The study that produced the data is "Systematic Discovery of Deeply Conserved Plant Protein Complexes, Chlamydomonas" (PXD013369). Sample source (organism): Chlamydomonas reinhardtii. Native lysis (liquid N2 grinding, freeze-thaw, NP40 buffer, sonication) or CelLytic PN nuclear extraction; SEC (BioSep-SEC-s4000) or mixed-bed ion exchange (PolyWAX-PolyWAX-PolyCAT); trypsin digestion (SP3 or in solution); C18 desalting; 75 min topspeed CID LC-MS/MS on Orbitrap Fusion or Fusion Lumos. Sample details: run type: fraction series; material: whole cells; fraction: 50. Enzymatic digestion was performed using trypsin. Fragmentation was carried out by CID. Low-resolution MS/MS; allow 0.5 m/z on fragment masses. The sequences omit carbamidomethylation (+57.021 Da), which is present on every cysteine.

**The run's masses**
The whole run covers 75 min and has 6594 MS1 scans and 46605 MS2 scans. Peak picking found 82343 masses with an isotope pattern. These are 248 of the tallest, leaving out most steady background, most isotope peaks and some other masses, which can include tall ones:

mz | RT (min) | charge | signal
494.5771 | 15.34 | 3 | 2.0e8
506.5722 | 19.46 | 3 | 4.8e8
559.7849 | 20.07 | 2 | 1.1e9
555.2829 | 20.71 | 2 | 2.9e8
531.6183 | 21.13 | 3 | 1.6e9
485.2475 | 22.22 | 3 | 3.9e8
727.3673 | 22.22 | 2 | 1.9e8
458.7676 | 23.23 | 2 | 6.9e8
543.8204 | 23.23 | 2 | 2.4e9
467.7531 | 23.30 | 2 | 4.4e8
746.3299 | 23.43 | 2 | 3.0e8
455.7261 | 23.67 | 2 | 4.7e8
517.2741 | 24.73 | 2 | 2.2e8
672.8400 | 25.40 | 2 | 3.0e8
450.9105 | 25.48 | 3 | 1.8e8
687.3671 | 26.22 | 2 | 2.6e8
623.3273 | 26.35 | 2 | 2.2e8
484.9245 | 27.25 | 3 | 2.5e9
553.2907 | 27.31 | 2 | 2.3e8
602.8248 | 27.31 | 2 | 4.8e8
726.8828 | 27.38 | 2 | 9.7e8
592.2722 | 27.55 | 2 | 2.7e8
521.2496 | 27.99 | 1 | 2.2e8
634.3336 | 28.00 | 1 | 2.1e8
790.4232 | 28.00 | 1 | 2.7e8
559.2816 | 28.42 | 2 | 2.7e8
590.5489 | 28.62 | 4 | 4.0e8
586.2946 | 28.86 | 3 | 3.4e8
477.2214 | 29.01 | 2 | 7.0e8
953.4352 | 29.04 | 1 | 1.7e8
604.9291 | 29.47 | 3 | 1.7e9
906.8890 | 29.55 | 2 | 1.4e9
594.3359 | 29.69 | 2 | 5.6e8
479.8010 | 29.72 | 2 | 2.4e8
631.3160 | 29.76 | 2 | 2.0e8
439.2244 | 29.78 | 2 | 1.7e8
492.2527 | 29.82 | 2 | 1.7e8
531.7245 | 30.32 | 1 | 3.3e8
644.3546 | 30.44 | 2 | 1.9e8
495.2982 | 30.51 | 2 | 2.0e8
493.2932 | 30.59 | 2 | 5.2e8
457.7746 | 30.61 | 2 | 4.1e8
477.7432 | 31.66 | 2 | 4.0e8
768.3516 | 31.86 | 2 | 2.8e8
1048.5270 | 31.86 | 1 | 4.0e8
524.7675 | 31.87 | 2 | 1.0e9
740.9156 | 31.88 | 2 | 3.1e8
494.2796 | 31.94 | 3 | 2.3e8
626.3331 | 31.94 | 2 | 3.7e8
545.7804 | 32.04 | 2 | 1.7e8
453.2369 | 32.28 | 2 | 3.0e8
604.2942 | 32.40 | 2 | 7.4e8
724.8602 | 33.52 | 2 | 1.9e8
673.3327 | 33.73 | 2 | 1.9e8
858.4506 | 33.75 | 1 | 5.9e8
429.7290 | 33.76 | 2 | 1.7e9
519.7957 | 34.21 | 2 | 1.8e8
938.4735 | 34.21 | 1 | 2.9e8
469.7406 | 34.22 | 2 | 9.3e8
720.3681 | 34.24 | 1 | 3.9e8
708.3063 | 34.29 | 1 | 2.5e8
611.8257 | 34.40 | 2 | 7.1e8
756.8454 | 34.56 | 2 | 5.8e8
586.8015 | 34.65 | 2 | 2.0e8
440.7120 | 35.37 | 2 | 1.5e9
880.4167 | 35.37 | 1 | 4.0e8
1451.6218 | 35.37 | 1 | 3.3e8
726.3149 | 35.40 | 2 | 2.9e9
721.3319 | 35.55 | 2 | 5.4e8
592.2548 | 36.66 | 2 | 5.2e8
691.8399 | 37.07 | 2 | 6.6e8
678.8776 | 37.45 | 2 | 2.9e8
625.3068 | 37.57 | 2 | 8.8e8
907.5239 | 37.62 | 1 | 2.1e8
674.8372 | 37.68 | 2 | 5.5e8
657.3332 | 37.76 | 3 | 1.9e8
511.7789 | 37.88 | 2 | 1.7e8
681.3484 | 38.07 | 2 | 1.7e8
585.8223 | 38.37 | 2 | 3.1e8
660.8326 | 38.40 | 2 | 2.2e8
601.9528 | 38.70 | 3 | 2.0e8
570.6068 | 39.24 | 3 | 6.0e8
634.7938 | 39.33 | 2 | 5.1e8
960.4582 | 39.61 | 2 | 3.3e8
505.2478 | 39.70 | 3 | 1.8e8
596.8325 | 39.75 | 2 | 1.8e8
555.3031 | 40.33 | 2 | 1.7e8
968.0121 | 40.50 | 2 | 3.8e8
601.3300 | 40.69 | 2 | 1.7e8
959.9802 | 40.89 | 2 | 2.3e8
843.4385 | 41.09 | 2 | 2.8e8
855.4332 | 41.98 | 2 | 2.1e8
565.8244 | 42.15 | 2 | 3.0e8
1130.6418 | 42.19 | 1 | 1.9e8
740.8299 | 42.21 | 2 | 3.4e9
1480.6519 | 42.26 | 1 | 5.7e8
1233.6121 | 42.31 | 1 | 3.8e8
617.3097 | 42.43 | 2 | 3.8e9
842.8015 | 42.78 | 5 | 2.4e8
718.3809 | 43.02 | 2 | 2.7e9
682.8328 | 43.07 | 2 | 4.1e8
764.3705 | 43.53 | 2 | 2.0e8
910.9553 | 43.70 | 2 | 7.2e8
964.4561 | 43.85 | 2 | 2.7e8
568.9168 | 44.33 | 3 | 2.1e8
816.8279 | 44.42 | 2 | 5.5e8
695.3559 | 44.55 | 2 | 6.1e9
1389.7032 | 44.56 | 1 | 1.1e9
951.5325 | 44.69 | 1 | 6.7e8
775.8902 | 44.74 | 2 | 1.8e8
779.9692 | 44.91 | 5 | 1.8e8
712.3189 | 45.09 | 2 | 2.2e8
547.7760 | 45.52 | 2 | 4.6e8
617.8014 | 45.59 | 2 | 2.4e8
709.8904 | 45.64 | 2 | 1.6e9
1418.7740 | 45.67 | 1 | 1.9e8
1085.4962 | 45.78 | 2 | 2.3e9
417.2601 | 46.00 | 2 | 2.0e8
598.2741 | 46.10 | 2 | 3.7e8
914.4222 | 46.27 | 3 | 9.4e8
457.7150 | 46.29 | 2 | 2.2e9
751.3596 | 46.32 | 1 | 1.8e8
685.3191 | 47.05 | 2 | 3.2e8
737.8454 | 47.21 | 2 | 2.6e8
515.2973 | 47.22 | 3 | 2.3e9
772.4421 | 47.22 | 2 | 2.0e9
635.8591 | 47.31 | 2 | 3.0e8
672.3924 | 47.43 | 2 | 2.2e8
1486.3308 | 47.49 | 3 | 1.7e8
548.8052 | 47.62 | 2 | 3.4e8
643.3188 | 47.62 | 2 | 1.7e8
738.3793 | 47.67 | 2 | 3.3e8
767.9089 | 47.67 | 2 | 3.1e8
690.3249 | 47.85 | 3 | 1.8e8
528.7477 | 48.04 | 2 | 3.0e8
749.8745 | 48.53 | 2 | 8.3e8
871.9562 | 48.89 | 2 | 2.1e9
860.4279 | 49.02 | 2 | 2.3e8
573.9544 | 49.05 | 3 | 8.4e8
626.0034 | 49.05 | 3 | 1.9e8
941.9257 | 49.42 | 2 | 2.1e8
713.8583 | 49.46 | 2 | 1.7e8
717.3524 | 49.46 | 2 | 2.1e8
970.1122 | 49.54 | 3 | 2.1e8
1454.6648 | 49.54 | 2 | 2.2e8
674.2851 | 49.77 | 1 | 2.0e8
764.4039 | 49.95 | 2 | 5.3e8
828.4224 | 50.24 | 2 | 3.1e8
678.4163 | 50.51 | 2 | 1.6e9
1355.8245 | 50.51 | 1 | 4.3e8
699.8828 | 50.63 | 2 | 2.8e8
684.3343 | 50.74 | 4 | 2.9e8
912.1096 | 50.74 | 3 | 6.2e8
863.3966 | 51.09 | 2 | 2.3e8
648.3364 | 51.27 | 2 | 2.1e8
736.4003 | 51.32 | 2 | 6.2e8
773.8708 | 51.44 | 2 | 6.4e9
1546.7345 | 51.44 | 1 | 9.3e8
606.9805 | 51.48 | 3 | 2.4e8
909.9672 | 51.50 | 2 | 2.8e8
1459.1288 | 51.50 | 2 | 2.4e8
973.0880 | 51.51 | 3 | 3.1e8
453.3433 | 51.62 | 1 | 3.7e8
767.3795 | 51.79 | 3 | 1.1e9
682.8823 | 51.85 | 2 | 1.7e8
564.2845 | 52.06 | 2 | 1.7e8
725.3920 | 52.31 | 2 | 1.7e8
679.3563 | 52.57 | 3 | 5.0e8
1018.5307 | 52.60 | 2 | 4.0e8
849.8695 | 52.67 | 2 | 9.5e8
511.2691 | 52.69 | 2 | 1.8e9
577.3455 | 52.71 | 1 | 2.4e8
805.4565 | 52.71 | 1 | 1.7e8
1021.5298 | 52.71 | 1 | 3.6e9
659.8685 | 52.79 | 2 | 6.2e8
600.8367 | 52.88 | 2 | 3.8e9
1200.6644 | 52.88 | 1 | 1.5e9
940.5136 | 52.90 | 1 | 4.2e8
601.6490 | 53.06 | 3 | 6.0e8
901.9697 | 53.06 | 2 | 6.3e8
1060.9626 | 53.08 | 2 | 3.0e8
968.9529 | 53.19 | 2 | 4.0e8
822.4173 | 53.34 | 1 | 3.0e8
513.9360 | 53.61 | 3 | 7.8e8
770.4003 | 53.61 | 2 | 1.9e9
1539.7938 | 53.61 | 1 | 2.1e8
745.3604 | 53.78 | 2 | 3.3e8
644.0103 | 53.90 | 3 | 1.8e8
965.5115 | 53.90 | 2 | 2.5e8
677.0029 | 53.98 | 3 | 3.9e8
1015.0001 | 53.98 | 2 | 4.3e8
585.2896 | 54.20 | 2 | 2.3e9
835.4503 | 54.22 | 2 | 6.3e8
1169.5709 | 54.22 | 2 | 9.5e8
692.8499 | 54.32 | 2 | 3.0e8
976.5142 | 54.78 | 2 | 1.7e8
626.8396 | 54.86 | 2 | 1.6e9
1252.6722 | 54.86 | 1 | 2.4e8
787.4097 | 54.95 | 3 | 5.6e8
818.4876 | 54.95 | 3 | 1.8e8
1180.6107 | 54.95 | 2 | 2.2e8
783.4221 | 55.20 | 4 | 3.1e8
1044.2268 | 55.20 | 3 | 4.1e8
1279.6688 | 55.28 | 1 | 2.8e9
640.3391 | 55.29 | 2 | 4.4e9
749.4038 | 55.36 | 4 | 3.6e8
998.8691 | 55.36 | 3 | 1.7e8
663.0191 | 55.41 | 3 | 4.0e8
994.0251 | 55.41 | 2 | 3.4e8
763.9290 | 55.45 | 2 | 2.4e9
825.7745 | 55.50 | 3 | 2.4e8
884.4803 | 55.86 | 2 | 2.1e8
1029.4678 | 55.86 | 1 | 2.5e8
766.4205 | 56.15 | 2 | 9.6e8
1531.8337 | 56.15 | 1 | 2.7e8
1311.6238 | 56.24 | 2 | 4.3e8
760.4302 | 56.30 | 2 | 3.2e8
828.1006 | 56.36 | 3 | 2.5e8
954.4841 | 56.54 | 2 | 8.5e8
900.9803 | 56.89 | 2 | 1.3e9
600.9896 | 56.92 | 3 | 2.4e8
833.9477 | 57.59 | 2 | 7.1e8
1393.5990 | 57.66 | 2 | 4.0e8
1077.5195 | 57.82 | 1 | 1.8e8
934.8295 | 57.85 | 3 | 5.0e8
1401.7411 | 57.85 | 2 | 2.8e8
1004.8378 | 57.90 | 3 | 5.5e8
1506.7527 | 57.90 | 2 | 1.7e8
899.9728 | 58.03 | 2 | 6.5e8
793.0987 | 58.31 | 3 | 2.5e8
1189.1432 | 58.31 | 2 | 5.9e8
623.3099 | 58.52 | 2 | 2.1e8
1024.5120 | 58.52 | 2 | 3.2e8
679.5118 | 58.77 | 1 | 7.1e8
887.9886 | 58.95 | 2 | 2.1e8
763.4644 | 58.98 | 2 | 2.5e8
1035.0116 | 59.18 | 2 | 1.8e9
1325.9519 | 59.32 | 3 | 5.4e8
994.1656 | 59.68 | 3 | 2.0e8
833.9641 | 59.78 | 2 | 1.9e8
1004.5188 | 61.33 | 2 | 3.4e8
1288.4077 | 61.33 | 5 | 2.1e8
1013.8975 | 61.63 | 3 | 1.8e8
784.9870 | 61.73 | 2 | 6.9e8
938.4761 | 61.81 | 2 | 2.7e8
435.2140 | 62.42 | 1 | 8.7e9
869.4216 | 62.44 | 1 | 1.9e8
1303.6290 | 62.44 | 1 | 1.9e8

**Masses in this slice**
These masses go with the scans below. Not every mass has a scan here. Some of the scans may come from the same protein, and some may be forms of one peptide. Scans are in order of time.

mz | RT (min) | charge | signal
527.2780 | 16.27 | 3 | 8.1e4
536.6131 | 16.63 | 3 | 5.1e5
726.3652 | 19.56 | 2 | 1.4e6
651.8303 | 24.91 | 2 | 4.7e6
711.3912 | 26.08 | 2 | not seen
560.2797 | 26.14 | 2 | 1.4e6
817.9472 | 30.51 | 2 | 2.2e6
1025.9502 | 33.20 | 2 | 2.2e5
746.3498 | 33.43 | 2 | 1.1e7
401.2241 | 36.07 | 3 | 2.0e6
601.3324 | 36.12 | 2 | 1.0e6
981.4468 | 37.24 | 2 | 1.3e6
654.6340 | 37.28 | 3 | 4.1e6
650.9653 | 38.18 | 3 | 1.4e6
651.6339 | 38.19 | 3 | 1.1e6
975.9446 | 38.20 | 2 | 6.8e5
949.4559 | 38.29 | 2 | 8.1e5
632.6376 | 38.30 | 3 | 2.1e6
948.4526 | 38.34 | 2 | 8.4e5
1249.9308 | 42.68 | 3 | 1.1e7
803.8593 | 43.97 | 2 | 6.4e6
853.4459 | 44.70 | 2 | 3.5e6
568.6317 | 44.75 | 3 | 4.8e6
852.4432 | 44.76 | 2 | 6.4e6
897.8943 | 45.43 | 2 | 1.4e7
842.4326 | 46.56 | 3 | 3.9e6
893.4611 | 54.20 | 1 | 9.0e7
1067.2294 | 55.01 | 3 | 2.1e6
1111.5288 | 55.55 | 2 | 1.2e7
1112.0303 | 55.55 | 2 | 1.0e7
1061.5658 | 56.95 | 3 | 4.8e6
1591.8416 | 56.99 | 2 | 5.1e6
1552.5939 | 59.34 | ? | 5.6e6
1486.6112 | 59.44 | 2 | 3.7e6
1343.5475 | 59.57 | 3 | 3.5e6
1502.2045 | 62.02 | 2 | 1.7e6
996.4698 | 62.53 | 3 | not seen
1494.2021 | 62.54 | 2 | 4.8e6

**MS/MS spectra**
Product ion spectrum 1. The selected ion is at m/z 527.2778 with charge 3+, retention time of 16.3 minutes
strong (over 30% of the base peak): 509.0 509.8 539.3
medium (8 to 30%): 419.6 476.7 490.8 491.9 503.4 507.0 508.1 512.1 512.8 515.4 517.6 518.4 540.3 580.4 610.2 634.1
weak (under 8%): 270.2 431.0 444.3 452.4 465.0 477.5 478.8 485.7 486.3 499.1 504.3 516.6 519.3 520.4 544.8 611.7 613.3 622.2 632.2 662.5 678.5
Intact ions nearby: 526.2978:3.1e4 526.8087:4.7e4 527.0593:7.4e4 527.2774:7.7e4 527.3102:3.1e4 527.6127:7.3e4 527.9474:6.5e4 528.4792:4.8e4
Interpreted peaks: {"y5+": 539.3, "y6+": 610.2, "b5+": 486.3, "y11-H2O++": 503.4, "b11-H2O++": 476.7}
Ranking:
- KGGENAGPSTAAPAPVR | very likely

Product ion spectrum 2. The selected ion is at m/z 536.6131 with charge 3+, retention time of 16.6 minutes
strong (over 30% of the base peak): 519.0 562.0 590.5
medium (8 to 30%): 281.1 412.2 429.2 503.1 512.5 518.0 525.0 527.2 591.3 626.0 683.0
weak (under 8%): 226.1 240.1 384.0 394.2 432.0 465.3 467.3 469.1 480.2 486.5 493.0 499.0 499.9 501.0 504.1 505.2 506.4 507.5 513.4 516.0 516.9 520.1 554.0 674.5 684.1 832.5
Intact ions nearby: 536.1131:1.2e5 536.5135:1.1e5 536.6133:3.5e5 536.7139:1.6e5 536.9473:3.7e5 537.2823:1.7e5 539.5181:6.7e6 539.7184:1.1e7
Interpreted peaks: {"y4+": 527.2, "y11++": 562.0, "y12++": 590.5, "y13++": 626.0, "y14++": 683.0, "y16+++": 518.0, "b5+": 429.2, "b3-H2O+": 226.1, "b5-NH3+ or y3-H2O+": 412.2}
Ranking:
- GGENAGPSTAAPAPVRR | very likely

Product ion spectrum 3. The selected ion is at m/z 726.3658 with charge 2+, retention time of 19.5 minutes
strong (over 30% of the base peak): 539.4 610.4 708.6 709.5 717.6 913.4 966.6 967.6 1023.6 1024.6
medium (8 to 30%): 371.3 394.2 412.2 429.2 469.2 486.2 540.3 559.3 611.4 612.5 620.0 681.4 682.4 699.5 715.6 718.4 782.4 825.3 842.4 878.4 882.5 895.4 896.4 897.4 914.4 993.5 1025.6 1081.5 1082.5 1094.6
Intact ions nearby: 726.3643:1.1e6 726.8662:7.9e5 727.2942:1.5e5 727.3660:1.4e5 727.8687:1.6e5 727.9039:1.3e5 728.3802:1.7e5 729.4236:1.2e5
Interpreted peaks: {"y3+": 371.3, "y5+": 539.4, "y6+": 610.4, "y7+": 681.4, "y8+": 782.4, "y10+": 966.6, "y11+": 1023.6, "y12+": 1094.6, "b5+": 429.2, "b6+": 486.2, "b10+": 842.4, "b11+": 913.4, "b13+": 1081.5, "b5-NH3+": 412.2, "b6-NH3+": 469.2, "b10-NH3+": 825.3, "b11-H2O+": 895.4, "b11-NH3+": 896.4, "b12-NH3+": 993.5, "p-H2O++": 717.6, "y5+ isotope": 540.3, "y6+ isotope": 611.4, "y7+ isotope": 682.4, "b11-NH3+ isotope": 897.4, "b11+ isotope": 914.4, "y10+ isotope": 967.6, "y11+ isotope": 1024.6, "b13+ isotope": 1082.5}
Ranking:
- GGENAGPSTAAPAPVR | near certain

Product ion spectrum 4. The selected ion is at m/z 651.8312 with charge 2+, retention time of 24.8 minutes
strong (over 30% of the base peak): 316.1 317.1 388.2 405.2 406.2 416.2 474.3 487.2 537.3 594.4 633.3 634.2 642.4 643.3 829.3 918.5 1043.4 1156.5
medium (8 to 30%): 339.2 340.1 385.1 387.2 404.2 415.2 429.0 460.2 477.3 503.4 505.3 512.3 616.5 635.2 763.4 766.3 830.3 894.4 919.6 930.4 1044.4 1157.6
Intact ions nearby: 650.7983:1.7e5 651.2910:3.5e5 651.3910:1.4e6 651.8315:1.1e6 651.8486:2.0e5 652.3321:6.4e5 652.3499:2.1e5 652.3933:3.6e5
Interpreted peaks: {"y4+": 474.3, "y10++": 594.4, "b3+": 387.2, "b7+": 829.3, "b7++": 415.2, "b8+": 930.4, "b9+": 1043.4, "b10+": 1156.5, "b7+ isotope": 830.3, "b9+ isotope": 1044.4, "b10+ isotope": 1157.6}
Ranking:
- DRDEPTDTLIK | near certain

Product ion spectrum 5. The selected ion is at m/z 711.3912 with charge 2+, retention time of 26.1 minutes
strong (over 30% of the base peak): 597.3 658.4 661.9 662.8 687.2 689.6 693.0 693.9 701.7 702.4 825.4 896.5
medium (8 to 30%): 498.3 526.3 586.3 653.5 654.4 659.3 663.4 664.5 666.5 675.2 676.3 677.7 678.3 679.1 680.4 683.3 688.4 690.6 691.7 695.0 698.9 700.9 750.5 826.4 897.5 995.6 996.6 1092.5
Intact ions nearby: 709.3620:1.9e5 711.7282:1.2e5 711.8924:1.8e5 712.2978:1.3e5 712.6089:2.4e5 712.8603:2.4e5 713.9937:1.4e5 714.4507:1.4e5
Interpreted peaks: {"y6+": 586.3, "y9+": 825.4, "y10+": 896.5, "y11+": 995.6, "y16++": 661.9, "b7+": 526.3, "b8+": 597.3, "b9-H2O+": 676.3, "a7+ or y11++": 498.3, "p-H2O++": 702.4, "y9+ isotope": 826.4, "y10+ isotope": 897.5}
Ranking:
- VGAAGAVAPAAPGEGVK | likely

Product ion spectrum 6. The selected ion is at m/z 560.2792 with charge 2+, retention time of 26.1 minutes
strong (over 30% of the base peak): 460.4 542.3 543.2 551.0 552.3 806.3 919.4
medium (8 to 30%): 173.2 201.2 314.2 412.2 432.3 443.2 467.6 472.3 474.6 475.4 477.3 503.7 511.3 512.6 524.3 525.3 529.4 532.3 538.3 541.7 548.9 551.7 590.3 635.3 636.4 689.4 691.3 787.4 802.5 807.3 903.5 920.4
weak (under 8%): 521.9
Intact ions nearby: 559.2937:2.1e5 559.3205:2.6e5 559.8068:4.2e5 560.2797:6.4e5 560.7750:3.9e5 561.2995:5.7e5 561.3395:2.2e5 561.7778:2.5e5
Interpreted peaks: {"y6+": 691.3, "y7+": 806.3, "y8+": 919.4, "y8++": 460.4, "b2+": 201.2, "b3+": 314.2, "a2+": 173.2, "p-H2O++": 551.0, "y7+ isotope": 807.3, "y8+ isotope": 920.4}
Ranking:
- SLLDEEQASK | very likely

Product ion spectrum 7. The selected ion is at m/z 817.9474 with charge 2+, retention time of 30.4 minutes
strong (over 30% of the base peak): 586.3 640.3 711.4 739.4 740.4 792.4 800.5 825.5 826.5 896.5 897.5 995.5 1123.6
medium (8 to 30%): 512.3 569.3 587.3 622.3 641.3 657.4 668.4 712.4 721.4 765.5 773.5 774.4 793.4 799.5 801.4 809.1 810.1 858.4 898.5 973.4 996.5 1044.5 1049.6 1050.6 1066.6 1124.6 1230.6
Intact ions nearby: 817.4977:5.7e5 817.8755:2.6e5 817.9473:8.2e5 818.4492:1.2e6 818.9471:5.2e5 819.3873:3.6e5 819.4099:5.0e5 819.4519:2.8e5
Interpreted peaks: {"y6+": 586.3, "y7+": 657.4, "y9+": 825.5, "y10+": 896.5, "y11+": 995.5, "y12+": 1066.6, "y13+": 1123.6, "b7+": 512.3, "b8+": 569.3, "b9+": 640.3, "b10+": 739.4, "b14+": 1049.6, "b9-H2O+": 622.3, "b10-H2O+": 721.4, "b11-H2O+": 792.4, "y17++ or y8-NH3+": 711.4, "p-H2O++": 809.1, "y6+ isotope": 587.3, "b9+ isotope": 641.3, "b10+ isotope": 740.4, "b11-H2O+ isotope": 793.4, "y9+ isotope": 826.5, "y10+ isotope": 897.5, "y11+ isotope": 996.5, "b14+ isotope": 1050.6, "y13+ isotope": 1124.6}
Ranking:
- AAAVGAAGAVAPAAPGEGVK | very likely

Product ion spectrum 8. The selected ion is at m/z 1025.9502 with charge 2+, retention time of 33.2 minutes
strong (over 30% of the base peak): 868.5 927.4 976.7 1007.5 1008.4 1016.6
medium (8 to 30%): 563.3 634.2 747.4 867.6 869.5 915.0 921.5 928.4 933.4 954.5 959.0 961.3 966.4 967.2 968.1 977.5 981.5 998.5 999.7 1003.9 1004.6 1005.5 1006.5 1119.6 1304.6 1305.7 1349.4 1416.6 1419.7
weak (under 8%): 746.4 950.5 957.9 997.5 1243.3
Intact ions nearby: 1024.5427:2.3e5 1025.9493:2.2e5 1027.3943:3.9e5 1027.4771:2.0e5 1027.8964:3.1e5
Interpreted peaks: {"y5+": 563.3, "y6+": 634.2, "y7+": 747.4, "y8+": 933.4, "y9+": 1004.6, "y10+": 1119.6, "y12+": 1304.6, "y13+": 1419.7, "b7+": 746.4, "b13+": 1416.6, "p-H2O++": 1016.6, "y12+ isotope": 1305.7}
Ranking:
- EGEEGEDGKDAWLASEEAK as its M+1 isotope | near certain

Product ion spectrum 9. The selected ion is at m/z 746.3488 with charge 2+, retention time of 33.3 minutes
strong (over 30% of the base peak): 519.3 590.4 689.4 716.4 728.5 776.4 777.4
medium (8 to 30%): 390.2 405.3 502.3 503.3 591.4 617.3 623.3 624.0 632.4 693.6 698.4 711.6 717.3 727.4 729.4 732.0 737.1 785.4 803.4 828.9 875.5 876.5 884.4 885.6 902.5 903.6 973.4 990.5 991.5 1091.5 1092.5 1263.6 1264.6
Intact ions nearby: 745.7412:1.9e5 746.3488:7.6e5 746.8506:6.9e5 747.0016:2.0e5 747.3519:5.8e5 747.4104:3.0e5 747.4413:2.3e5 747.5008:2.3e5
Interpreted peaks: {"y3+": 405.3, "y4+": 519.3, "y5+": 590.4, "y6+": 689.4, "y7+": 776.4, "y8+": 875.5, "y9+": 990.5, "y10+": 1091.5, "y12+": 1263.6, "y12++": 632.4, "b5+": 502.3, "b6+": 617.3, "b7+": 716.4, "b8+": 803.4, "b9+": 902.5, "b10+": 973.4, "b7-H2O+": 698.4, "b8-H2O+": 785.4, "b9-H2O+": 884.4, "y5+ isotope": 591.4, "b7+ isotope": 717.3, "y7+ isotope": 777.4, "y8+ isotope": 876.5, "b9-H2O+ isotope": 885.6, "b9+ isotope": 903.6, "y9+ isotope": 991.5, "y10+ isotope": 1092.5, "y12+ isotope": 1264.6}
Ranking:
- DIGDTDVSVANTER | near certain

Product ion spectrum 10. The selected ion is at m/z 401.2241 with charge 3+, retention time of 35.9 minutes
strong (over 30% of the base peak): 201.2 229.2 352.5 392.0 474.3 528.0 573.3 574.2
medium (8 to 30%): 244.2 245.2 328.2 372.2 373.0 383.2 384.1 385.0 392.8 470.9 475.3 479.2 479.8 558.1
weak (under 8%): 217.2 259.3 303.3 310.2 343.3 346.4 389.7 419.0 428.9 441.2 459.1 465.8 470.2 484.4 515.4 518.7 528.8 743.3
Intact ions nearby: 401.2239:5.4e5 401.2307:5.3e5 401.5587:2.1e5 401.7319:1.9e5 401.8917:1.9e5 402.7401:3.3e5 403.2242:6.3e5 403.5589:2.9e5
Interpreted peaks: {"y2+": 303.3, "y4++": 259.3, "y6+": 743.3, "y6++": 372.2, "y7++": 428.9, "y8++": 479.2, "y9++": 528.0, "y9+++": 352.5, "b2+": 245.2, "b4+": 459.1, "b6++": 343.3, "b3-H2O+": 328.2, "a2+": 217.2}
Ranking:
- FPTLPEVDKR | near certain

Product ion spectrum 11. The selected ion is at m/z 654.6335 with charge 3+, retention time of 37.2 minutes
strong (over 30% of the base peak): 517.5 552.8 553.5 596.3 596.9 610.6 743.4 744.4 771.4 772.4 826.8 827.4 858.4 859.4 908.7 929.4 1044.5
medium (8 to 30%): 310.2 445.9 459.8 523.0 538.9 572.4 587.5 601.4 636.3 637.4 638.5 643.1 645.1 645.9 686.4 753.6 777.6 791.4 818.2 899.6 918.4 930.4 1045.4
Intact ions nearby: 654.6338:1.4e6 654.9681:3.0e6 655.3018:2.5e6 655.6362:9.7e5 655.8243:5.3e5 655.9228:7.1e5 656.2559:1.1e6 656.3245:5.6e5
Interpreted peaks: {"y2+": 310.2, "y4+": 572.4, "y5+": 686.4, "y6+": 743.4, "y7+": 858.4, "y8+": 929.4, "y9+": 1044.5, "y9++": 523.0, "y10++": 596.3, "b7+": 771.4, "b8+": 918.4, "b8++": 459.8, "b9++": 517.5, "b10++": 552.8, "b11++": 610.6, "b14++": 777.6, "b15++": 826.8, "b16++": 908.7, "b11-H2O++": 601.4, "b16-H2O++": 899.6, "y6+ isotope": 744.4, "b7+ isotope": 772.4, "y7+ isotope": 859.4, "y8+ isotope": 930.4, "y9+ isotope": 1045.4}
Ranking:
- AEREEGVFDADGNYVYK | near certain

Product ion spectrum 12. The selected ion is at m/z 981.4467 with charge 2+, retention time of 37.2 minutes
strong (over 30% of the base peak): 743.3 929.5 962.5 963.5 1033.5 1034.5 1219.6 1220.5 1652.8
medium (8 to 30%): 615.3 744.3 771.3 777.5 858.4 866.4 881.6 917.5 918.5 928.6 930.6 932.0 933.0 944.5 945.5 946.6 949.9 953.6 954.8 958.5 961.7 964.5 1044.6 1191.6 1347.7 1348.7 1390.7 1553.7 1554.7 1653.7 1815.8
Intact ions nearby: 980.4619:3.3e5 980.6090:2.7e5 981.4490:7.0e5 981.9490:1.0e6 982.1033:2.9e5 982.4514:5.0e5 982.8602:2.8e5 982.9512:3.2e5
The same neutral mass as scan 11, in a different charge state and at about the same time. The peaks in common include that scan's b7+, b8+, b14++, y6+, y7+, y8+ and y9+.
Interpreted peaks: {"y6+": 743.3, "y7+": 858.4, "y8+": 929.5, "y9+": 1044.6, "y10+": 1191.6, "y12+": 1347.7, "y15++": 881.6, "b5+": 615.3, "b7+": 771.3, "b8+": 918.5, "b9+": 1033.5, "b11+": 1219.6, "b13+": 1390.7, "b14+": 1553.7, "b14++": 777.5, "b15+": 1652.8, "b16+": 1815.8, "y6+ isotope": 744.3, "y8+ isotope": 930.6, "b9+ isotope": 1034.5, "b11+ isotope": 1220.5, "y12+ isotope": 1348.7, "b14+ isotope": 1554.7, "b15+ isotope": 1653.7}
Ranking:
- AEREEGVFDADGNYVYK | near certain

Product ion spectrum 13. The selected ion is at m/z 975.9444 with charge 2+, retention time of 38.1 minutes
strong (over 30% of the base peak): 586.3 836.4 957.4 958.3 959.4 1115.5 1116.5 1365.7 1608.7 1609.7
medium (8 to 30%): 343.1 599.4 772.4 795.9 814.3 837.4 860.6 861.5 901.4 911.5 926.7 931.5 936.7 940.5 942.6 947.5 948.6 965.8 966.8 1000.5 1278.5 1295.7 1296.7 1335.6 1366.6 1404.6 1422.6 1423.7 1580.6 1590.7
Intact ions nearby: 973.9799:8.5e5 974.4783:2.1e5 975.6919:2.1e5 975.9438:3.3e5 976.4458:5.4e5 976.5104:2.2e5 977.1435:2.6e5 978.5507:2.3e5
Interpreted peaks: {"y3+": 343.1, "y7+": 836.4, "y12+": 1365.7, "b6+": 586.3, "b8+": 772.4, "b9+": 901.4, "b10+": 1000.5, "b11+": 1115.5, "b12+": 1278.5, "b13+": 1335.6, "b14+": 1422.6, "b15+": 1608.7, "y5-NH3+": 599.4, "b14-H2O+": 1404.6, "b15-H2O+": 1590.7, "a15+": 1580.6, "p-H2O++": 966.8, "y7+ isotope": 837.4, "b11+ isotope": 1116.5, "y12+ isotope": 1366.6, "b14+ isotope": 1423.7, "b15+ isotope": 1609.7}
Ranking:
- REAGGDGEEVDYGSWPVK | near certain

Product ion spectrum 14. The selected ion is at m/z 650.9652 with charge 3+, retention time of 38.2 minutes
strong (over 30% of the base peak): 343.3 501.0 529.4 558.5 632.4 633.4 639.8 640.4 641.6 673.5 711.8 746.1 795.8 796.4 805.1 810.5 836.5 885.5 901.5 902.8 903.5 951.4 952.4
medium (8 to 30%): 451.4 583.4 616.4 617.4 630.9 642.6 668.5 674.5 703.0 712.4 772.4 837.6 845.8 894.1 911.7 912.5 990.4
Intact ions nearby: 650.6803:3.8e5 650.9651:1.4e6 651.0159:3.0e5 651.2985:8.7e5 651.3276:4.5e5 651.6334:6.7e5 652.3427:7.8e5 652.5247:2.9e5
Same neutral mass as scan 13, in a different charge state and at about the same time. Recurring here: that scan's b8+, b9+, y3+ and y7+.
Interpreted peaks: {"y3+": 343.3, "y4+": 529.4, "y5+": 616.4, "y6+": 673.5, "y7+": 836.5, "y8+": 951.4, "b8+": 772.4, "b9+": 901.5, "b9++": 451.4, "b10++": 501.0, "b11++": 558.5, "b12++": 639.8, "b13++": 668.5, "b14++": 711.8, "b15++": 805.1, "b12-H2O++": 630.9, "b14-H2O++": 703.0, "b17-H2O++": 894.1, "y6+ isotope": 674.5, "y7+ isotope": 837.6, "y8+ isotope": 952.4}
Ranking:
- REAGGDGEEVDYGSWPVK | near certain

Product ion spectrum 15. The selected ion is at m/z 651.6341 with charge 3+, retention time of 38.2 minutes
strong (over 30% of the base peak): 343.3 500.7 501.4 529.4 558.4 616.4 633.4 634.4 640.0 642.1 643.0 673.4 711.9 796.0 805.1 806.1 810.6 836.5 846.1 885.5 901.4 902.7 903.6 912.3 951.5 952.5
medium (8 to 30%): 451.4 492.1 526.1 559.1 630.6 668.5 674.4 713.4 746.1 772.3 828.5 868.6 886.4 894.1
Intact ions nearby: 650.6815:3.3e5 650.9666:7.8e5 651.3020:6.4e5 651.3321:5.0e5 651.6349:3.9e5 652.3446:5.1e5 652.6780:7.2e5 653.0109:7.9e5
Interpreted peaks: {"y3+": 343.3, "y4+": 529.4, "y5+": 616.4, "y6+": 673.4, "y7+": 836.5, "y8+": 951.5, "y9++": 526.1, "b8+": 772.3, "b9+": 901.4, "b9++": 451.4, "b10++": 500.7, "b11++": 558.4, "b12++": 640.0, "b13++": 668.5, "b14++": 711.9, "b15++": 805.1, "b17-H2O++": 894.1, "y6+ isotope": 674.4, "y8+ isotope": 952.5}
Ranking:
- REAGGDGEEVDYGSWPVK as its M+2 isotope | near certain

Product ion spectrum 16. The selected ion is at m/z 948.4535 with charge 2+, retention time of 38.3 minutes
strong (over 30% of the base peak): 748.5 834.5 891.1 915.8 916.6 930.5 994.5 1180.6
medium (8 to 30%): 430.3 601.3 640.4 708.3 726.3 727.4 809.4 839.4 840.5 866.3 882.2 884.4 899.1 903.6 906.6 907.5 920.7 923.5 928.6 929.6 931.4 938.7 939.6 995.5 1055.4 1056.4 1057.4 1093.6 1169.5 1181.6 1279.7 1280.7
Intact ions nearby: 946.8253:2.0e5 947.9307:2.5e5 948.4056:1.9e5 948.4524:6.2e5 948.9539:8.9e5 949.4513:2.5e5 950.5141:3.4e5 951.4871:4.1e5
Relative to scan 9, the neutral mass is about 404.21 Da heavier. Moved by the same mass: scan 9's y3+ to 809.4 (y6+ here), y4+ to 923.5 (y7+ here), y5+ to 994.5 (y8+ here), y6+ to 1093.6 (y9+ here), y7+ to 1180.6 (y10+ here).
Interpreted peaks: {"y5+": 708.3, "y6+": 809.4, "y7+": 923.5, "y8+": 994.5, "y9+": 1093.6, "y10+": 1180.6, "y11+": 1279.7, "y11++": 640.4, "y13++": 748.5, "y15++": 834.5, "y16++": 891.1, "y7-NH3+": 906.6, "b9-H2O+": 884.4, "y8+ isotope": 995.5, "y10+ isotope": 1181.6, "y11+ isotope": 1280.7}
Ranking:
- DIGDTDVSVANTERFEK | near certain

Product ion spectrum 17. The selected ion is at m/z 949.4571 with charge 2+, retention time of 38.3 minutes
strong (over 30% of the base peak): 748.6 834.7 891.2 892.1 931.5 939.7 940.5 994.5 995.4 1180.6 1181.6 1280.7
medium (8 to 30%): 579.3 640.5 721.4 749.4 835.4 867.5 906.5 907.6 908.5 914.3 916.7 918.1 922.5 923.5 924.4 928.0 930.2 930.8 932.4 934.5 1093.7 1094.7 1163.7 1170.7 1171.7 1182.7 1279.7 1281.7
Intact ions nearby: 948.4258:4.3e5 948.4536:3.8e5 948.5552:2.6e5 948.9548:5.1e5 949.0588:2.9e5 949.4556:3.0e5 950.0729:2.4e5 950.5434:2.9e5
Interpreted peaks: {"y4+": 579.3, "y7+": 923.5, "y8+": 994.5, "y9+": 1093.7, "y10+": 1180.6, "y11+": 1279.7, "y11++": 640.5, "y13++": 748.6, "y15++": 834.7, "y16++": 891.2, "y7-NH3+": 906.5, "b12-H2O+": 1170.7, "p-H2O++": 939.7, "b12-H2O+ isotope": 1171.7}
Ranking:
- DIGDTDVSVANTERFEK as its M+2 isotope | near certain

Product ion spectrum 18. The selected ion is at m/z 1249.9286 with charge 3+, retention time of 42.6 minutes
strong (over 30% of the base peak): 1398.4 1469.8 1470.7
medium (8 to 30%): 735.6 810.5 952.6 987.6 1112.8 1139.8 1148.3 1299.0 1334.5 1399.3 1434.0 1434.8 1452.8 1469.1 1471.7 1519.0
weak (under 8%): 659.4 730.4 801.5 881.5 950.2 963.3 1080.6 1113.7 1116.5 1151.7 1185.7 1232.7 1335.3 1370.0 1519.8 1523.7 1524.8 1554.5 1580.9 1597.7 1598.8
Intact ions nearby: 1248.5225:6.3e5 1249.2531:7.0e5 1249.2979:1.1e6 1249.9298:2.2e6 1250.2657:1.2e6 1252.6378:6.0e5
Interpreted peaks: {"y7+": 659.4, "y8+": 730.4, "y9+": 801.5, "y11+": 987.6, "y12+": 1116.5, "y15+": 1469.8, "y15++": 735.6, "y16+": 1597.7, "y19++": 963.3, "y22++": 1112.8, "y23++": 1148.3, "y26++": 1299.0, "y27++": 1334.5, "y29++": 1398.4, "y30++": 1434.0, "y31++": 1469.1, "y32++": 1519.0, "y33++": 1554.5, "b8+": 810.5, "b9+": 881.5, "b10+": 952.6, "b12+": 1080.6, "b13+": 1151.7, "b16+": 1452.8, "b17+": 1523.7, "b24++": 1139.8, "y15+ isotope": 1470.7, "b17+ isotope": 1524.8, "y16+ isotope": 1598.8}
Ranking:
- LQAQQAAVAAGAADGEAGNQAQQQPQQEGEAAAEAAAAR as its M+1 isotope | toss-up
- LQAQQAAVAAGAADGEAGN[+0.9840]QAQQQPQQEGEAAAEAAAAR | long shot
- LQAQQAAVAAGAADGEAGNQAQQQPQQ[+0.9840]EGEAAAEAAAAR | long shot

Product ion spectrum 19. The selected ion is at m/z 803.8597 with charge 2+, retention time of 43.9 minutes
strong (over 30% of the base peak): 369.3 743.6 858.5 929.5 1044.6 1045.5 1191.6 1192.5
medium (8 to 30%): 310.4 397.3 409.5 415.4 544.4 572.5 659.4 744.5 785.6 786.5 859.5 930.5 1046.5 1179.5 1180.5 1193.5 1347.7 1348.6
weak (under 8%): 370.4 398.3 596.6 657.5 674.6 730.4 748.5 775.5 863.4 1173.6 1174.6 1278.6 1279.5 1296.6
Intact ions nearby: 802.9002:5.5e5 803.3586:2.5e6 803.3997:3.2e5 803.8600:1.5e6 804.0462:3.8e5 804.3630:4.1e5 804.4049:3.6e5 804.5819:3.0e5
Interpreted peaks: {"y2+": 310.4, "y3+": 409.5, "y4+": 572.5, "y6+": 743.6, "y7+": 858.5, "y8+": 929.5, "y9+": 1044.6, "y10+": 1191.6, "y10++": 596.6, "y12+": 1347.7, "y12++": 674.6, "b4+": 415.4, "b7+": 748.5, "b8+": 863.4, "b12+": 1296.6, "y10-H2O+": 1173.6, "y10-NH3+": 1174.6, "b4-H2O+": 397.3, "b5-H2O+": 544.4, "b6-H2O+": 659.4, "b7-H2O+": 730.4, "b11-H2O+": 1179.5, "b12-H2O+": 1278.6, "b12-NH3+": 1279.5, "b4-H2O+ isotope": 398.3, "y6+ isotope": 744.5, "y7+ isotope": 859.5, "y8+ isotope": 930.5, "y9+ isotope": 1045.5, "b11-H2O+ isotope": 1180.5, "y10+ isotope": 1192.5, "y12+ isotope": 1348.6}
Ranking:
- EEGVFDADGNYVYK as its M+1 isotope | near certain

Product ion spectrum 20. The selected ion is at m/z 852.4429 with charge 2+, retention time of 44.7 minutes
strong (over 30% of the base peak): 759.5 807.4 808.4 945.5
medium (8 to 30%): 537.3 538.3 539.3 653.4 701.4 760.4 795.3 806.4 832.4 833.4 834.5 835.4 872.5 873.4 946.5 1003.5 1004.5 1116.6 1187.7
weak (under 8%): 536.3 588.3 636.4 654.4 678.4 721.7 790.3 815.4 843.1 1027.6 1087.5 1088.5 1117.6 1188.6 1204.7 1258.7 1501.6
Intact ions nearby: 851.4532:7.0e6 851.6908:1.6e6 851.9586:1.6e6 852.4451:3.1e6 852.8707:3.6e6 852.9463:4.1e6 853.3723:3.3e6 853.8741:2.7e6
Interpreted peaks: {"y7+": 759.5, "y8+": 872.5, "y9+": 1003.5, "y10+": 1116.6, "y11+": 1187.7, "y12+": 1258.7, "b7+": 701.4, "b8+": 832.4, "b9+": 945.5, "b8-NH3+": 815.4, "y7+ isotope": 760.4, "b8+ isotope": 833.4, "y8+ isotope": 873.4, "b9+ isotope": 946.5, "y9+ isotope": 1004.5, "y10+ isotope": 1117.6, "y11+ isotope": 1188.6}
Ranking:
- KADMAALMLPGETVTR | very likely

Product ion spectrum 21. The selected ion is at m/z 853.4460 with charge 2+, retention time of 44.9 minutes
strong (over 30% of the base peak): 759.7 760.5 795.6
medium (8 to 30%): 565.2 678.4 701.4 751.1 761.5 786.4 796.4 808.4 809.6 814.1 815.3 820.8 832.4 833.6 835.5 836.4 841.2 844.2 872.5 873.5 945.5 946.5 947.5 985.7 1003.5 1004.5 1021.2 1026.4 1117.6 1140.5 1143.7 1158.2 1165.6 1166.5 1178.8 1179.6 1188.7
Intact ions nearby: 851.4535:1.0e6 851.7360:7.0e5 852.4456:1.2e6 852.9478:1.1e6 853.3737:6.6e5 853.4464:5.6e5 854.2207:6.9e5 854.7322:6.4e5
Interpreted peaks: {"y8+": 872.5, "y9+": 1003.5, "b7+": 701.4, "b8+": 832.4, "b9+": 945.5, "b9+ isotope": 946.5}
Ranking:
- KADMAALMLPGETVTR as its M+2 isotope | toss-up

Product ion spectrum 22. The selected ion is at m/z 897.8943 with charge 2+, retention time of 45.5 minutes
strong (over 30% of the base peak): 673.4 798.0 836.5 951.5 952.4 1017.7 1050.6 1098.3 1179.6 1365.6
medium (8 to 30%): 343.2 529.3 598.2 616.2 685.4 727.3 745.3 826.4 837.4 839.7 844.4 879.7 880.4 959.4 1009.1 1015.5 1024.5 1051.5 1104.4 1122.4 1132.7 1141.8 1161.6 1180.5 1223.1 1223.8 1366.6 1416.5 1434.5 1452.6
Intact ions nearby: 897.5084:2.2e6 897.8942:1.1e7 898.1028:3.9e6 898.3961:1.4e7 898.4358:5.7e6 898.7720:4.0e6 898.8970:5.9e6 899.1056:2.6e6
Against scan 14, this peptide measures about 156.10 Da lighter. The peaks in common include scan 14's y3+, y4+, y6+, y7+ and y8+. Moved by the same mass: that scan's b8+ to 616.2 (b7+ here), b9+ to 745.3 (b8+ here).
Interpreted peaks: {"y3+": 343.2, "y4+": 529.3, "y6+": 673.4, "y7+": 836.5, "y8+": 951.5, "y9+": 1050.6, "y10+": 1179.6, "y12+": 1365.6, "y15++": 798.0, "b7+": 616.2, "b8+": 745.3, "b9+": 844.4, "b10+": 959.4, "b11+": 1122.4, "b14+": 1452.6, "y10-H2O+": 1161.6, "b7-H2O+": 598.2, "b8-H2O+": 727.3, "b9-H2O+": 826.4, "b11-H2O+": 1104.4, "b14-H2O+": 1434.5, "y7+ isotope": 837.4, "y8+ isotope": 952.4, "y9+ isotope": 1051.5, "y10+ isotope": 1180.5, "y12+ isotope": 1366.6}
Ranking:
- EAGGDGEEVDYGSWPVK | near certain

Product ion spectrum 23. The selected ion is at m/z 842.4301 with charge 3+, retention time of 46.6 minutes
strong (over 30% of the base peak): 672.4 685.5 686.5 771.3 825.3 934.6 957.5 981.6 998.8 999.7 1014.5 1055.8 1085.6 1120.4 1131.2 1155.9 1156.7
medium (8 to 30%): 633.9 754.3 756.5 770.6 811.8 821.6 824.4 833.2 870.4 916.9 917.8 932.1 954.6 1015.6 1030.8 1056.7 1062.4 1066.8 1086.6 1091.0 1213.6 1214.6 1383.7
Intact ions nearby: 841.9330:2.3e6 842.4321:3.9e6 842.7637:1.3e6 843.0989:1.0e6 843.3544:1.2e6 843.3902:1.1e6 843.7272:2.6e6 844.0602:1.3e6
Interpreted peaks: {"y6+": 672.4, "y7+": 771.3, "y18++": 934.6, "y19++": 998.8, "y20++": 1055.8, "y21++": 1120.4, "y22++": 1155.9}
Ranking:
- TLAEIEAEEGGPVKESLVGMAHTR as its M+1 isotope | very likely

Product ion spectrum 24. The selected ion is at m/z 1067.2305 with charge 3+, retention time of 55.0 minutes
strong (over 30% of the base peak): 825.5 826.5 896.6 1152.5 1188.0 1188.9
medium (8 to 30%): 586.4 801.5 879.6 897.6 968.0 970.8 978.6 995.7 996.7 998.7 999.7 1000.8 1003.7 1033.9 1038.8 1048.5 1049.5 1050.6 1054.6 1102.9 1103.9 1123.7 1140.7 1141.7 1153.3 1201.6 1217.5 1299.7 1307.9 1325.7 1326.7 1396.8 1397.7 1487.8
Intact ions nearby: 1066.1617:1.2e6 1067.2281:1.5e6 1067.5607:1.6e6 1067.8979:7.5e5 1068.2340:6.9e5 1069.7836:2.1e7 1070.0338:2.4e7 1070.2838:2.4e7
Interpreted peaks: {"y6+": 586.4, "y9+": 825.5, "y10+": 896.6, "y11+": 995.7, "y13+": 1123.7, "b9+": 998.7, "b11+": 1140.7, "b13+": 1325.7, "b14+": 1396.8, "b23++": 1038.8, "b25++": 1102.9, "b26++": 1152.5, "b27++": 1188.0, "y10-NH3+": 879.6, "y11-NH3+": 978.6, "y9+ isotope": 826.5, "y10+ isotope": 897.6, "y11+ isotope": 996.7, "b9+ isotope": 999.7, "b11+ isotope": 1141.7, "b13+ isotope": 1326.7, "b14+ isotope": 1397.7}
Ranking:
- M[+15.9949]WLPQLAAAAAGQAPAAAAVGAAGAVAPAAPGEGVK as its M+1 isotope | toss-up
- M[+15.9949]WLPQLAAAAAGQ[+0.9840]APAAAAVGAAGAVAPAAPGEGVK | long shot
- M[+15.9949]WLPQ[+0.9840]LAAAAAGQAPAAAAVGAAGAVAPAAPGEGVK | long shot

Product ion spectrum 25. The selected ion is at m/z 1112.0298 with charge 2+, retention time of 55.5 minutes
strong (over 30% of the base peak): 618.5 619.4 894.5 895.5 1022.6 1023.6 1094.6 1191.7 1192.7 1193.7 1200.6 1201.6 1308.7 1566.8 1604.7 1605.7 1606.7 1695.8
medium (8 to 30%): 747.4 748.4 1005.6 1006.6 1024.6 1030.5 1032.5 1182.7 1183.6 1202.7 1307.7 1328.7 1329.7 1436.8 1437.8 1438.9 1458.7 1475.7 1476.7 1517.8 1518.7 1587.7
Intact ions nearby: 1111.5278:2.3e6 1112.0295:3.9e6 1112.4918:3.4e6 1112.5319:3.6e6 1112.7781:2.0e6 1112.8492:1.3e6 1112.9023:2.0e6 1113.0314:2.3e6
Interpreted peaks: {"y5+": 618.5, "y6+": 747.4, "y7+": 894.5, "y8+": 1022.6, "y10+": 1192.7, "y11+": 1307.7, "y12+": 1436.8, "b9+": 1030.5, "b11+": 1200.6, "b12+": 1328.7, "b13+": 1475.7, "b14+": 1604.7, "y8-NH3+": 1005.6, "b11-H2O+": 1182.7, "b13-NH3+": 1458.7, "b14-NH3+": 1587.7, "y8-NH3+ isotope": 1006.6, "y10+ isotope": 1193.7}
Ranking:
- EGLEVEEEDGIQFEPFNLK as its M+1 isotope | likely
- EGLEVEEEDGIQFEPFN[+0.9840]LK | long shot

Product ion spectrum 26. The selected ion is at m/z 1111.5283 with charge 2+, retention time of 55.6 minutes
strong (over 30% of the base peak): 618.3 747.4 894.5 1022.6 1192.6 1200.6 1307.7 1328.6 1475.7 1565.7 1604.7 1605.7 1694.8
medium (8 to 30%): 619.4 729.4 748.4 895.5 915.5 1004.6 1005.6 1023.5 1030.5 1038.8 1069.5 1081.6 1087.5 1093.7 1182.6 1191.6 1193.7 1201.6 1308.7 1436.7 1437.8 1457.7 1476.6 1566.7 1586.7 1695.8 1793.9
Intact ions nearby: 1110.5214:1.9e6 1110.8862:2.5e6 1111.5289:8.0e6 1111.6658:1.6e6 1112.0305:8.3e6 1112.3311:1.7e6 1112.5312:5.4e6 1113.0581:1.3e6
Interpreted peaks: {"y5+": 618.3, "y6+": 747.4, "y7+": 894.5, "y8+": 1022.6, "y10+": 1192.6, "y11+": 1307.7, "y12+": 1436.7, "y13+": 1565.7, "y14+": 1694.8, "y15+": 1793.9, "b8+": 915.5, "b9+": 1030.5, "b10+": 1087.5, "b11+": 1200.6, "b12+": 1328.6, "b13+": 1475.7, "b14+": 1604.7, "y6-H2O+": 729.4, "y8-H2O+": 1004.6, "y8-NH3+": 1005.6, "b10-H2O+": 1069.5, "b11-H2O+": 1182.6, "b13-H2O+": 1457.7, "b14-H2O+": 1586.7, "y5+ isotope": 619.4, "y6+ isotope": 748.4, "y7+ isotope": 895.5, "y8+ isotope": 1023.5, "y10+ isotope": 1193.7, "b11+ isotope": 1201.6, "y11+ isotope": 1308.7, "y12+ isotope": 1437.8, "b13+ isotope": 1476.6, "y13+ isotope": 1566.7, "b14+ isotope": 1605.7, "y14+ isotope": 1695.8}
Ranking:
- EGLEVEEEDGIQFEPFNLK | near certain

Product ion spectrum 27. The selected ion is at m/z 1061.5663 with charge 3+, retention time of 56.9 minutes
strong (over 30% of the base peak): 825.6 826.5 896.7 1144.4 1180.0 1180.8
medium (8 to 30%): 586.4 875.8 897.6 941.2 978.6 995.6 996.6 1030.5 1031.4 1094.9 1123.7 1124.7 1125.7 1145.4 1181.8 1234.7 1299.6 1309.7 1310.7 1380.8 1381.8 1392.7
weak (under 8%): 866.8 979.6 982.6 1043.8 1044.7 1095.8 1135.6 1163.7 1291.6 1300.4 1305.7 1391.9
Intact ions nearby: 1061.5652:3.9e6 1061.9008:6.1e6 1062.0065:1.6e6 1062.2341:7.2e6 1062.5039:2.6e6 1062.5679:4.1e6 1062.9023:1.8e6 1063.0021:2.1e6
Against scan 7, this peptide measures about 1547.80 Da heavier. The peaks in common include scan 7's y6+, y9+, y10+, y11+ and y13+.
Interpreted peaks: {"y6+": 586.4, "y9+": 825.6, "y10+": 896.7, "y11+": 995.6, "y13+": 1123.7, "b9+": 982.6, "b11+": 1124.7, "b13+": 1309.7, "b14+": 1380.8, "b25++": 1094.9, "b26++": 1144.4, "b27++": 1180.0, "b30++": 1299.6, "y11-NH3+": 978.6, "y16-NH3+": 1305.7, "y25++ or b23++": 1030.5, "y9+ isotope": 826.5, "y10+ isotope": 897.6, "y11-NH3+ isotope": 979.6, "y11+ isotope": 996.6, "b11+ isotope": 1125.7, "b13+ isotope": 1310.7, "b14+ isotope": 1381.8}
Ranking:
- MWLPQLAAAAAGQAPAAAAVGAAGAVAPAAPGEGVK | very likely

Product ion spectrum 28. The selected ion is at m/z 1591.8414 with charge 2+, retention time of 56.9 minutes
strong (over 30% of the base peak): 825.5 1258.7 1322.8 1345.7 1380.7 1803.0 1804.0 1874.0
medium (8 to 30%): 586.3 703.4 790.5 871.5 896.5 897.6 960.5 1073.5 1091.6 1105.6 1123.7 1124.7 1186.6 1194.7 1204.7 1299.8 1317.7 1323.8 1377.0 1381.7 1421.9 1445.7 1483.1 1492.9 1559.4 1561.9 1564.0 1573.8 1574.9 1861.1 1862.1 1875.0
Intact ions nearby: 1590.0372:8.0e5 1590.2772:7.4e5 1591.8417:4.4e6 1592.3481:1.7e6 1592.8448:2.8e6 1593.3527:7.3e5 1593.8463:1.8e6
Same neutral mass as scan 27, in a different charge state and at about the same time. Recurring here: that scan's b14+, y6+, y9+, y10+ and y13+.
Interpreted peaks: {"y6+": 586.3, "y9+": 825.5, "y10+": 896.5, "y13+": 1123.7, "y14+": 1194.7, "y16+": 1322.8, "y17+": 1421.9, "y18+": 1492.9, "y19+": 1564.0, "y22+": 1803.0, "y23+": 1874.0, "y33++": 1377.0, "b14+": 1380.7, "b20+": 1861.1, "y13-H2O+": 1105.6, "y10+ isotope": 897.6, "y16+ isotope": 1323.8, "b14+ isotope": 1381.7, "y22+ isotope": 1804.0, "b20+ isotope": 1862.1, "y23+ isotope": 1875.0}
Ranking:
- MWLPQLAAAAAGQAPAAAAVGAAGAVAPAAPGEGVK | very likely

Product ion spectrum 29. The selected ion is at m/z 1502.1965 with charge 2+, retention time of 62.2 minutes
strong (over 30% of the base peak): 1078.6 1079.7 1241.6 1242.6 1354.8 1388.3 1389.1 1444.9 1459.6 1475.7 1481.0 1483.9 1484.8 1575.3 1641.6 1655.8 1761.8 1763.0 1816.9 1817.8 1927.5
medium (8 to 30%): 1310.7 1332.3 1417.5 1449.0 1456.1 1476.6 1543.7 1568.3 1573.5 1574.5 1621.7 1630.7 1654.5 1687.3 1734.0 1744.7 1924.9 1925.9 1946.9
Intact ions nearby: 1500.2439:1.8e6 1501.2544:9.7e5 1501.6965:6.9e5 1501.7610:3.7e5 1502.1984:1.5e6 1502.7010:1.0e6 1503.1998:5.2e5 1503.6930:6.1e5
Interpreted peaks: {"y9+": 1078.6, "y10+": 1241.6, "y11+": 1354.8, "y12+": 1483.9, "y15+": 1816.9, "b16+": 1761.8, "b17+": 1924.9, "y13+ or b15-H2O+": 1630.7, "y9+ isotope": 1079.7, "y10+ isotope": 1242.6, "y12+ isotope": 1484.8, "b16+ isotope": 1763.0, "y15+ isotope": 1817.8, "b17+ isotope": 1925.9}
Ranking:
- LTDLADDLLSEGEM[+15.9949]EIYGCTTEELIR as its M+1 isotope | very likely

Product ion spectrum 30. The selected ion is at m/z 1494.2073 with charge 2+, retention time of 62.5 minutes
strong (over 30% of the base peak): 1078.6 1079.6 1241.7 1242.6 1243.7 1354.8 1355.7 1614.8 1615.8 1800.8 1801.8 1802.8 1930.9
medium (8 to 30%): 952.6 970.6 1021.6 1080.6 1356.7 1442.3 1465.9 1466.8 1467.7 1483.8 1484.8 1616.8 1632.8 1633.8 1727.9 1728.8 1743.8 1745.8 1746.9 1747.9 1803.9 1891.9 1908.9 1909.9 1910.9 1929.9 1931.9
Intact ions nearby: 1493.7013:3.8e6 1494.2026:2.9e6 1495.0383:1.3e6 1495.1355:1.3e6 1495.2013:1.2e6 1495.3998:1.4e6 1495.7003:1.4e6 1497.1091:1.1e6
Interpreted peaks: {"y8+": 1021.6, "y9+": 1078.6, "y10+": 1241.7, "y11+": 1354.8, "y12+": 1483.8, "y13+": 1614.8, "y14+": 1743.8, "y15+": 1800.8, "y16+": 1929.9, "b9+": 970.6, "b15+": 1632.8, "b16+": 1745.8, "b17+": 1908.9, "y12-NH3+": 1466.8, "b9-H2O+": 952.6, "b16-H2O+": 1727.9, "y9+ isotope": 1079.6, "y11+ isotope": 1355.7, "y12-NH3+ isotope": 1467.7, "b16-H2O+ isotope": 1728.8, "b16+ isotope": 1746.9}
Ranking:
- LTDLADDLLSEGEMEIYGCTTEELIR as its M+1 isotope | very likely

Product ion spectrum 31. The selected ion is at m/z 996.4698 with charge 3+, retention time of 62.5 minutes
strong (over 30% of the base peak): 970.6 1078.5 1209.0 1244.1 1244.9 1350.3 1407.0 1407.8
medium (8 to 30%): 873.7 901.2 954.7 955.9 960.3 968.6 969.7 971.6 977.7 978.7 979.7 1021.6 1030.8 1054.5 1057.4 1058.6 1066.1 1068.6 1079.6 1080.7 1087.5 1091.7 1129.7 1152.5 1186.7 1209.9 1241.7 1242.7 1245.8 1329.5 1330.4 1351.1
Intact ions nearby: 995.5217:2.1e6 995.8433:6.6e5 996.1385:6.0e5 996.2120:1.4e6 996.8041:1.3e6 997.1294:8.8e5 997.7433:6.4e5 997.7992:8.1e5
Interpreted peaks: {"y8+": 1021.6, "y9+": 1078.5, "y10+": 1241.7, "y15++": 901.2, "y23++": 1329.5, "b9+": 970.6, "b11+": 1186.7, "b16++": 873.7, "b24++": 1350.3, "b25++": 1407.0, "b9+ isotope": 971.6, "y9+ isotope": 1079.6, "y10+ isotope": 1242.7}
Ranking:
- LTDLADDLLSEGEMEIYGCTTEELIR as its M+1 isotope | very likely

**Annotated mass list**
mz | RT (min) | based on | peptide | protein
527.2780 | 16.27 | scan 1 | KGGENAGPSTAAPAPVR | OCRE domain-containing protein (A0A2K3DUA0)
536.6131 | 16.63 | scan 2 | GGENAGPSTAAPAPVRR | OCRE domain-containing protein (A0A2K3DUA0)
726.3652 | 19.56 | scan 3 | GGENAGPSTAAPAPVR | OCRE domain-containing protein (A0A2K3DUA0)
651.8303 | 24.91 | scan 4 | DRDEPTDTLIK | OCRE domain-containing protein (A0A2K3DUA0)
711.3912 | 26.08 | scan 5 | VGAAGAVAPAAPGEGVK (uncertain) | OCRE domain-containing protein (A0A2K3DUA0), if the peptide is right
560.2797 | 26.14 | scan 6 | SLLDEEQASK | OCRE domain-containing protein (A0A2K3DUA0)
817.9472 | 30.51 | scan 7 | AAAVGAAGAVAPAAPGEGVK | OCRE domain-containing protein (A0A2K3DUA0)
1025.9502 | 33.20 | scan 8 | EGEEGEDGKDAWLASEEAK as its M+1 isotope | OCRE domain-containing protein (A0A2K3DUA0)
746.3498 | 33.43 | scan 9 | DIGDTDVSVANTER | OCRE domain-containing protein (A0A2K3DUA0)
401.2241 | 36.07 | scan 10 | FPTLPEVDKR | OCRE domain-containing protein (A0A2K3DUA0)
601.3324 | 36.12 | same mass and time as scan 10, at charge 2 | FPTLPEVDKR | OCRE domain-containing protein (A0A2K3DUA0)
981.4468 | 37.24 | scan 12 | AEREEGVFDADGNYVYK | OCRE domain-containing protein (A0A2K3DUA0)
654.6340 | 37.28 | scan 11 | AEREEGVFDADGNYVYK | OCRE domain-containing protein (A0A2K3DUA0)
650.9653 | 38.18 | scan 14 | REAGGDGEEVDYGSWPVK | OCRE domain-containing protein (A0A2K3DUA0)
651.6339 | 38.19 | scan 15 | REAGGDGEEVDYGSWPVK as its M+2 isotope | OCRE domain-containing protein (A0A2K3DUA0)
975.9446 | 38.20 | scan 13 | REAGGDGEEVDYGSWPVK | OCRE domain-containing protein (A0A2K3DUA0)
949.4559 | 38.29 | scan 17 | DIGDTDVSVANTERFEK as its M+2 isotope | OCRE domain-containing protein (A0A2K3DUA0)
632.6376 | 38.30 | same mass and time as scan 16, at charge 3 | DIGDTDVSVANTERFEK | OCRE domain-containing protein (A0A2K3DUA0)
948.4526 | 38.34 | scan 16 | DIGDTDVSVANTERFEK | OCRE domain-containing protein (A0A2K3DUA0)
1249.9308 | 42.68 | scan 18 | LQAQQAAVAAGAADGEAGNQAQQQPQQEGEAAAEAAAAR as its M+1 isotope (uncertain) | OCRE domain-containing protein (A0A2K3DUA0), if the peptide is right
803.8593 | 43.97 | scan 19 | EEGVFDADGNYVYK as its M+1 isotope | OCRE domain-containing protein (A0A2K3DUA0)
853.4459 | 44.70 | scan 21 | KADMAALMLPGETVTR as its M+2 isotope (uncertain) | OCRE domain-containing protein (A0A2K3DUA0), if the peptide is right
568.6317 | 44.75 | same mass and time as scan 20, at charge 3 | KADMAALMLPGETVTR | OCRE domain-containing protein (A0A2K3DUA0)
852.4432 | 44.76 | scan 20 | KADMAALMLPGETVTR | OCRE domain-containing protein (A0A2K3DUA0)
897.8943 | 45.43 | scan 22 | EAGGDGEEVDYGSWPVK | OCRE domain-containing protein (A0A2K3DUA0)
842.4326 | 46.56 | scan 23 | TLAEIEAEEGGPVKESLVGMAHTR as its M+1 isotope | OCRE domain-containing protein (A0A2K3DUA0)
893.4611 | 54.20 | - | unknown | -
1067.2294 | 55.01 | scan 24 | M[+15.9949]WLPQLAAAAAGQAPAAAAVGAAGAVAPAAPGEGVK as its M+1 isotope (uncertain) | OCRE domain-containing protein (A0A2K3DUA0)
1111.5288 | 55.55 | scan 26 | EGLEVEEEDGIQFEPFNLK | OCRE domain-containing protein (A0A2K3DUA0)
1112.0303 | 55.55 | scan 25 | EGLEVEEEDGIQFEPFNLK as its M+1 isotope (uncertain) | OCRE domain-containing protein (A0A2K3DUA0)
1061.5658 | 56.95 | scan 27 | MWLPQLAAAAAGQAPAAAAVGAAGAVAPAAPGEGVK | OCRE domain-containing protein (A0A2K3DUA0)
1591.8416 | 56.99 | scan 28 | MWLPQLAAAAAGQAPAAAAVGAAGAVAPAAPGEGVK | OCRE domain-containing protein (A0A2K3DUA0)
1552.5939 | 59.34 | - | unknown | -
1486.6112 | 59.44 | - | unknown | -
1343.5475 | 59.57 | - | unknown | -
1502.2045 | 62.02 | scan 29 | LTDLADDLLSEGEM[+15.9949]EIYGCTTEELIR as its M+1 isotope | OCRE domain-containing protein (A0A2K3DUA0)
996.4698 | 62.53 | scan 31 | LTDLADDLLSEGEMEIYGCTTEELIR as its M+1 isotope | OCRE domain-containing protein (A0A2K3DUA0)
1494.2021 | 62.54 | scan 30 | LTDLADDLLSEGEMEIYGCTTEELIR as its M+1 isotope | OCRE domain-containing protein (A0A2K3DUA0)

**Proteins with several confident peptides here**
- Scans 1, 2, 3, 4, 6, 7, 8, 9, 10, 11, 12, 13, 14, 15, 16, 17, 19, 20, 22, 23, 24, 25, 26, 27, 28, 29, 30 and 31: 19 peptides of OCRE domain-containing protein (CHLRE_04g221350v5, A0A2K3DUA0). These scans cover residues 3-33, 37-54, 57-80, 92-144, 147-165, 200-215, 290-315, 319-354 and 427-444 of its 556 residues. Scans 5, 18 and 21 may belong here too.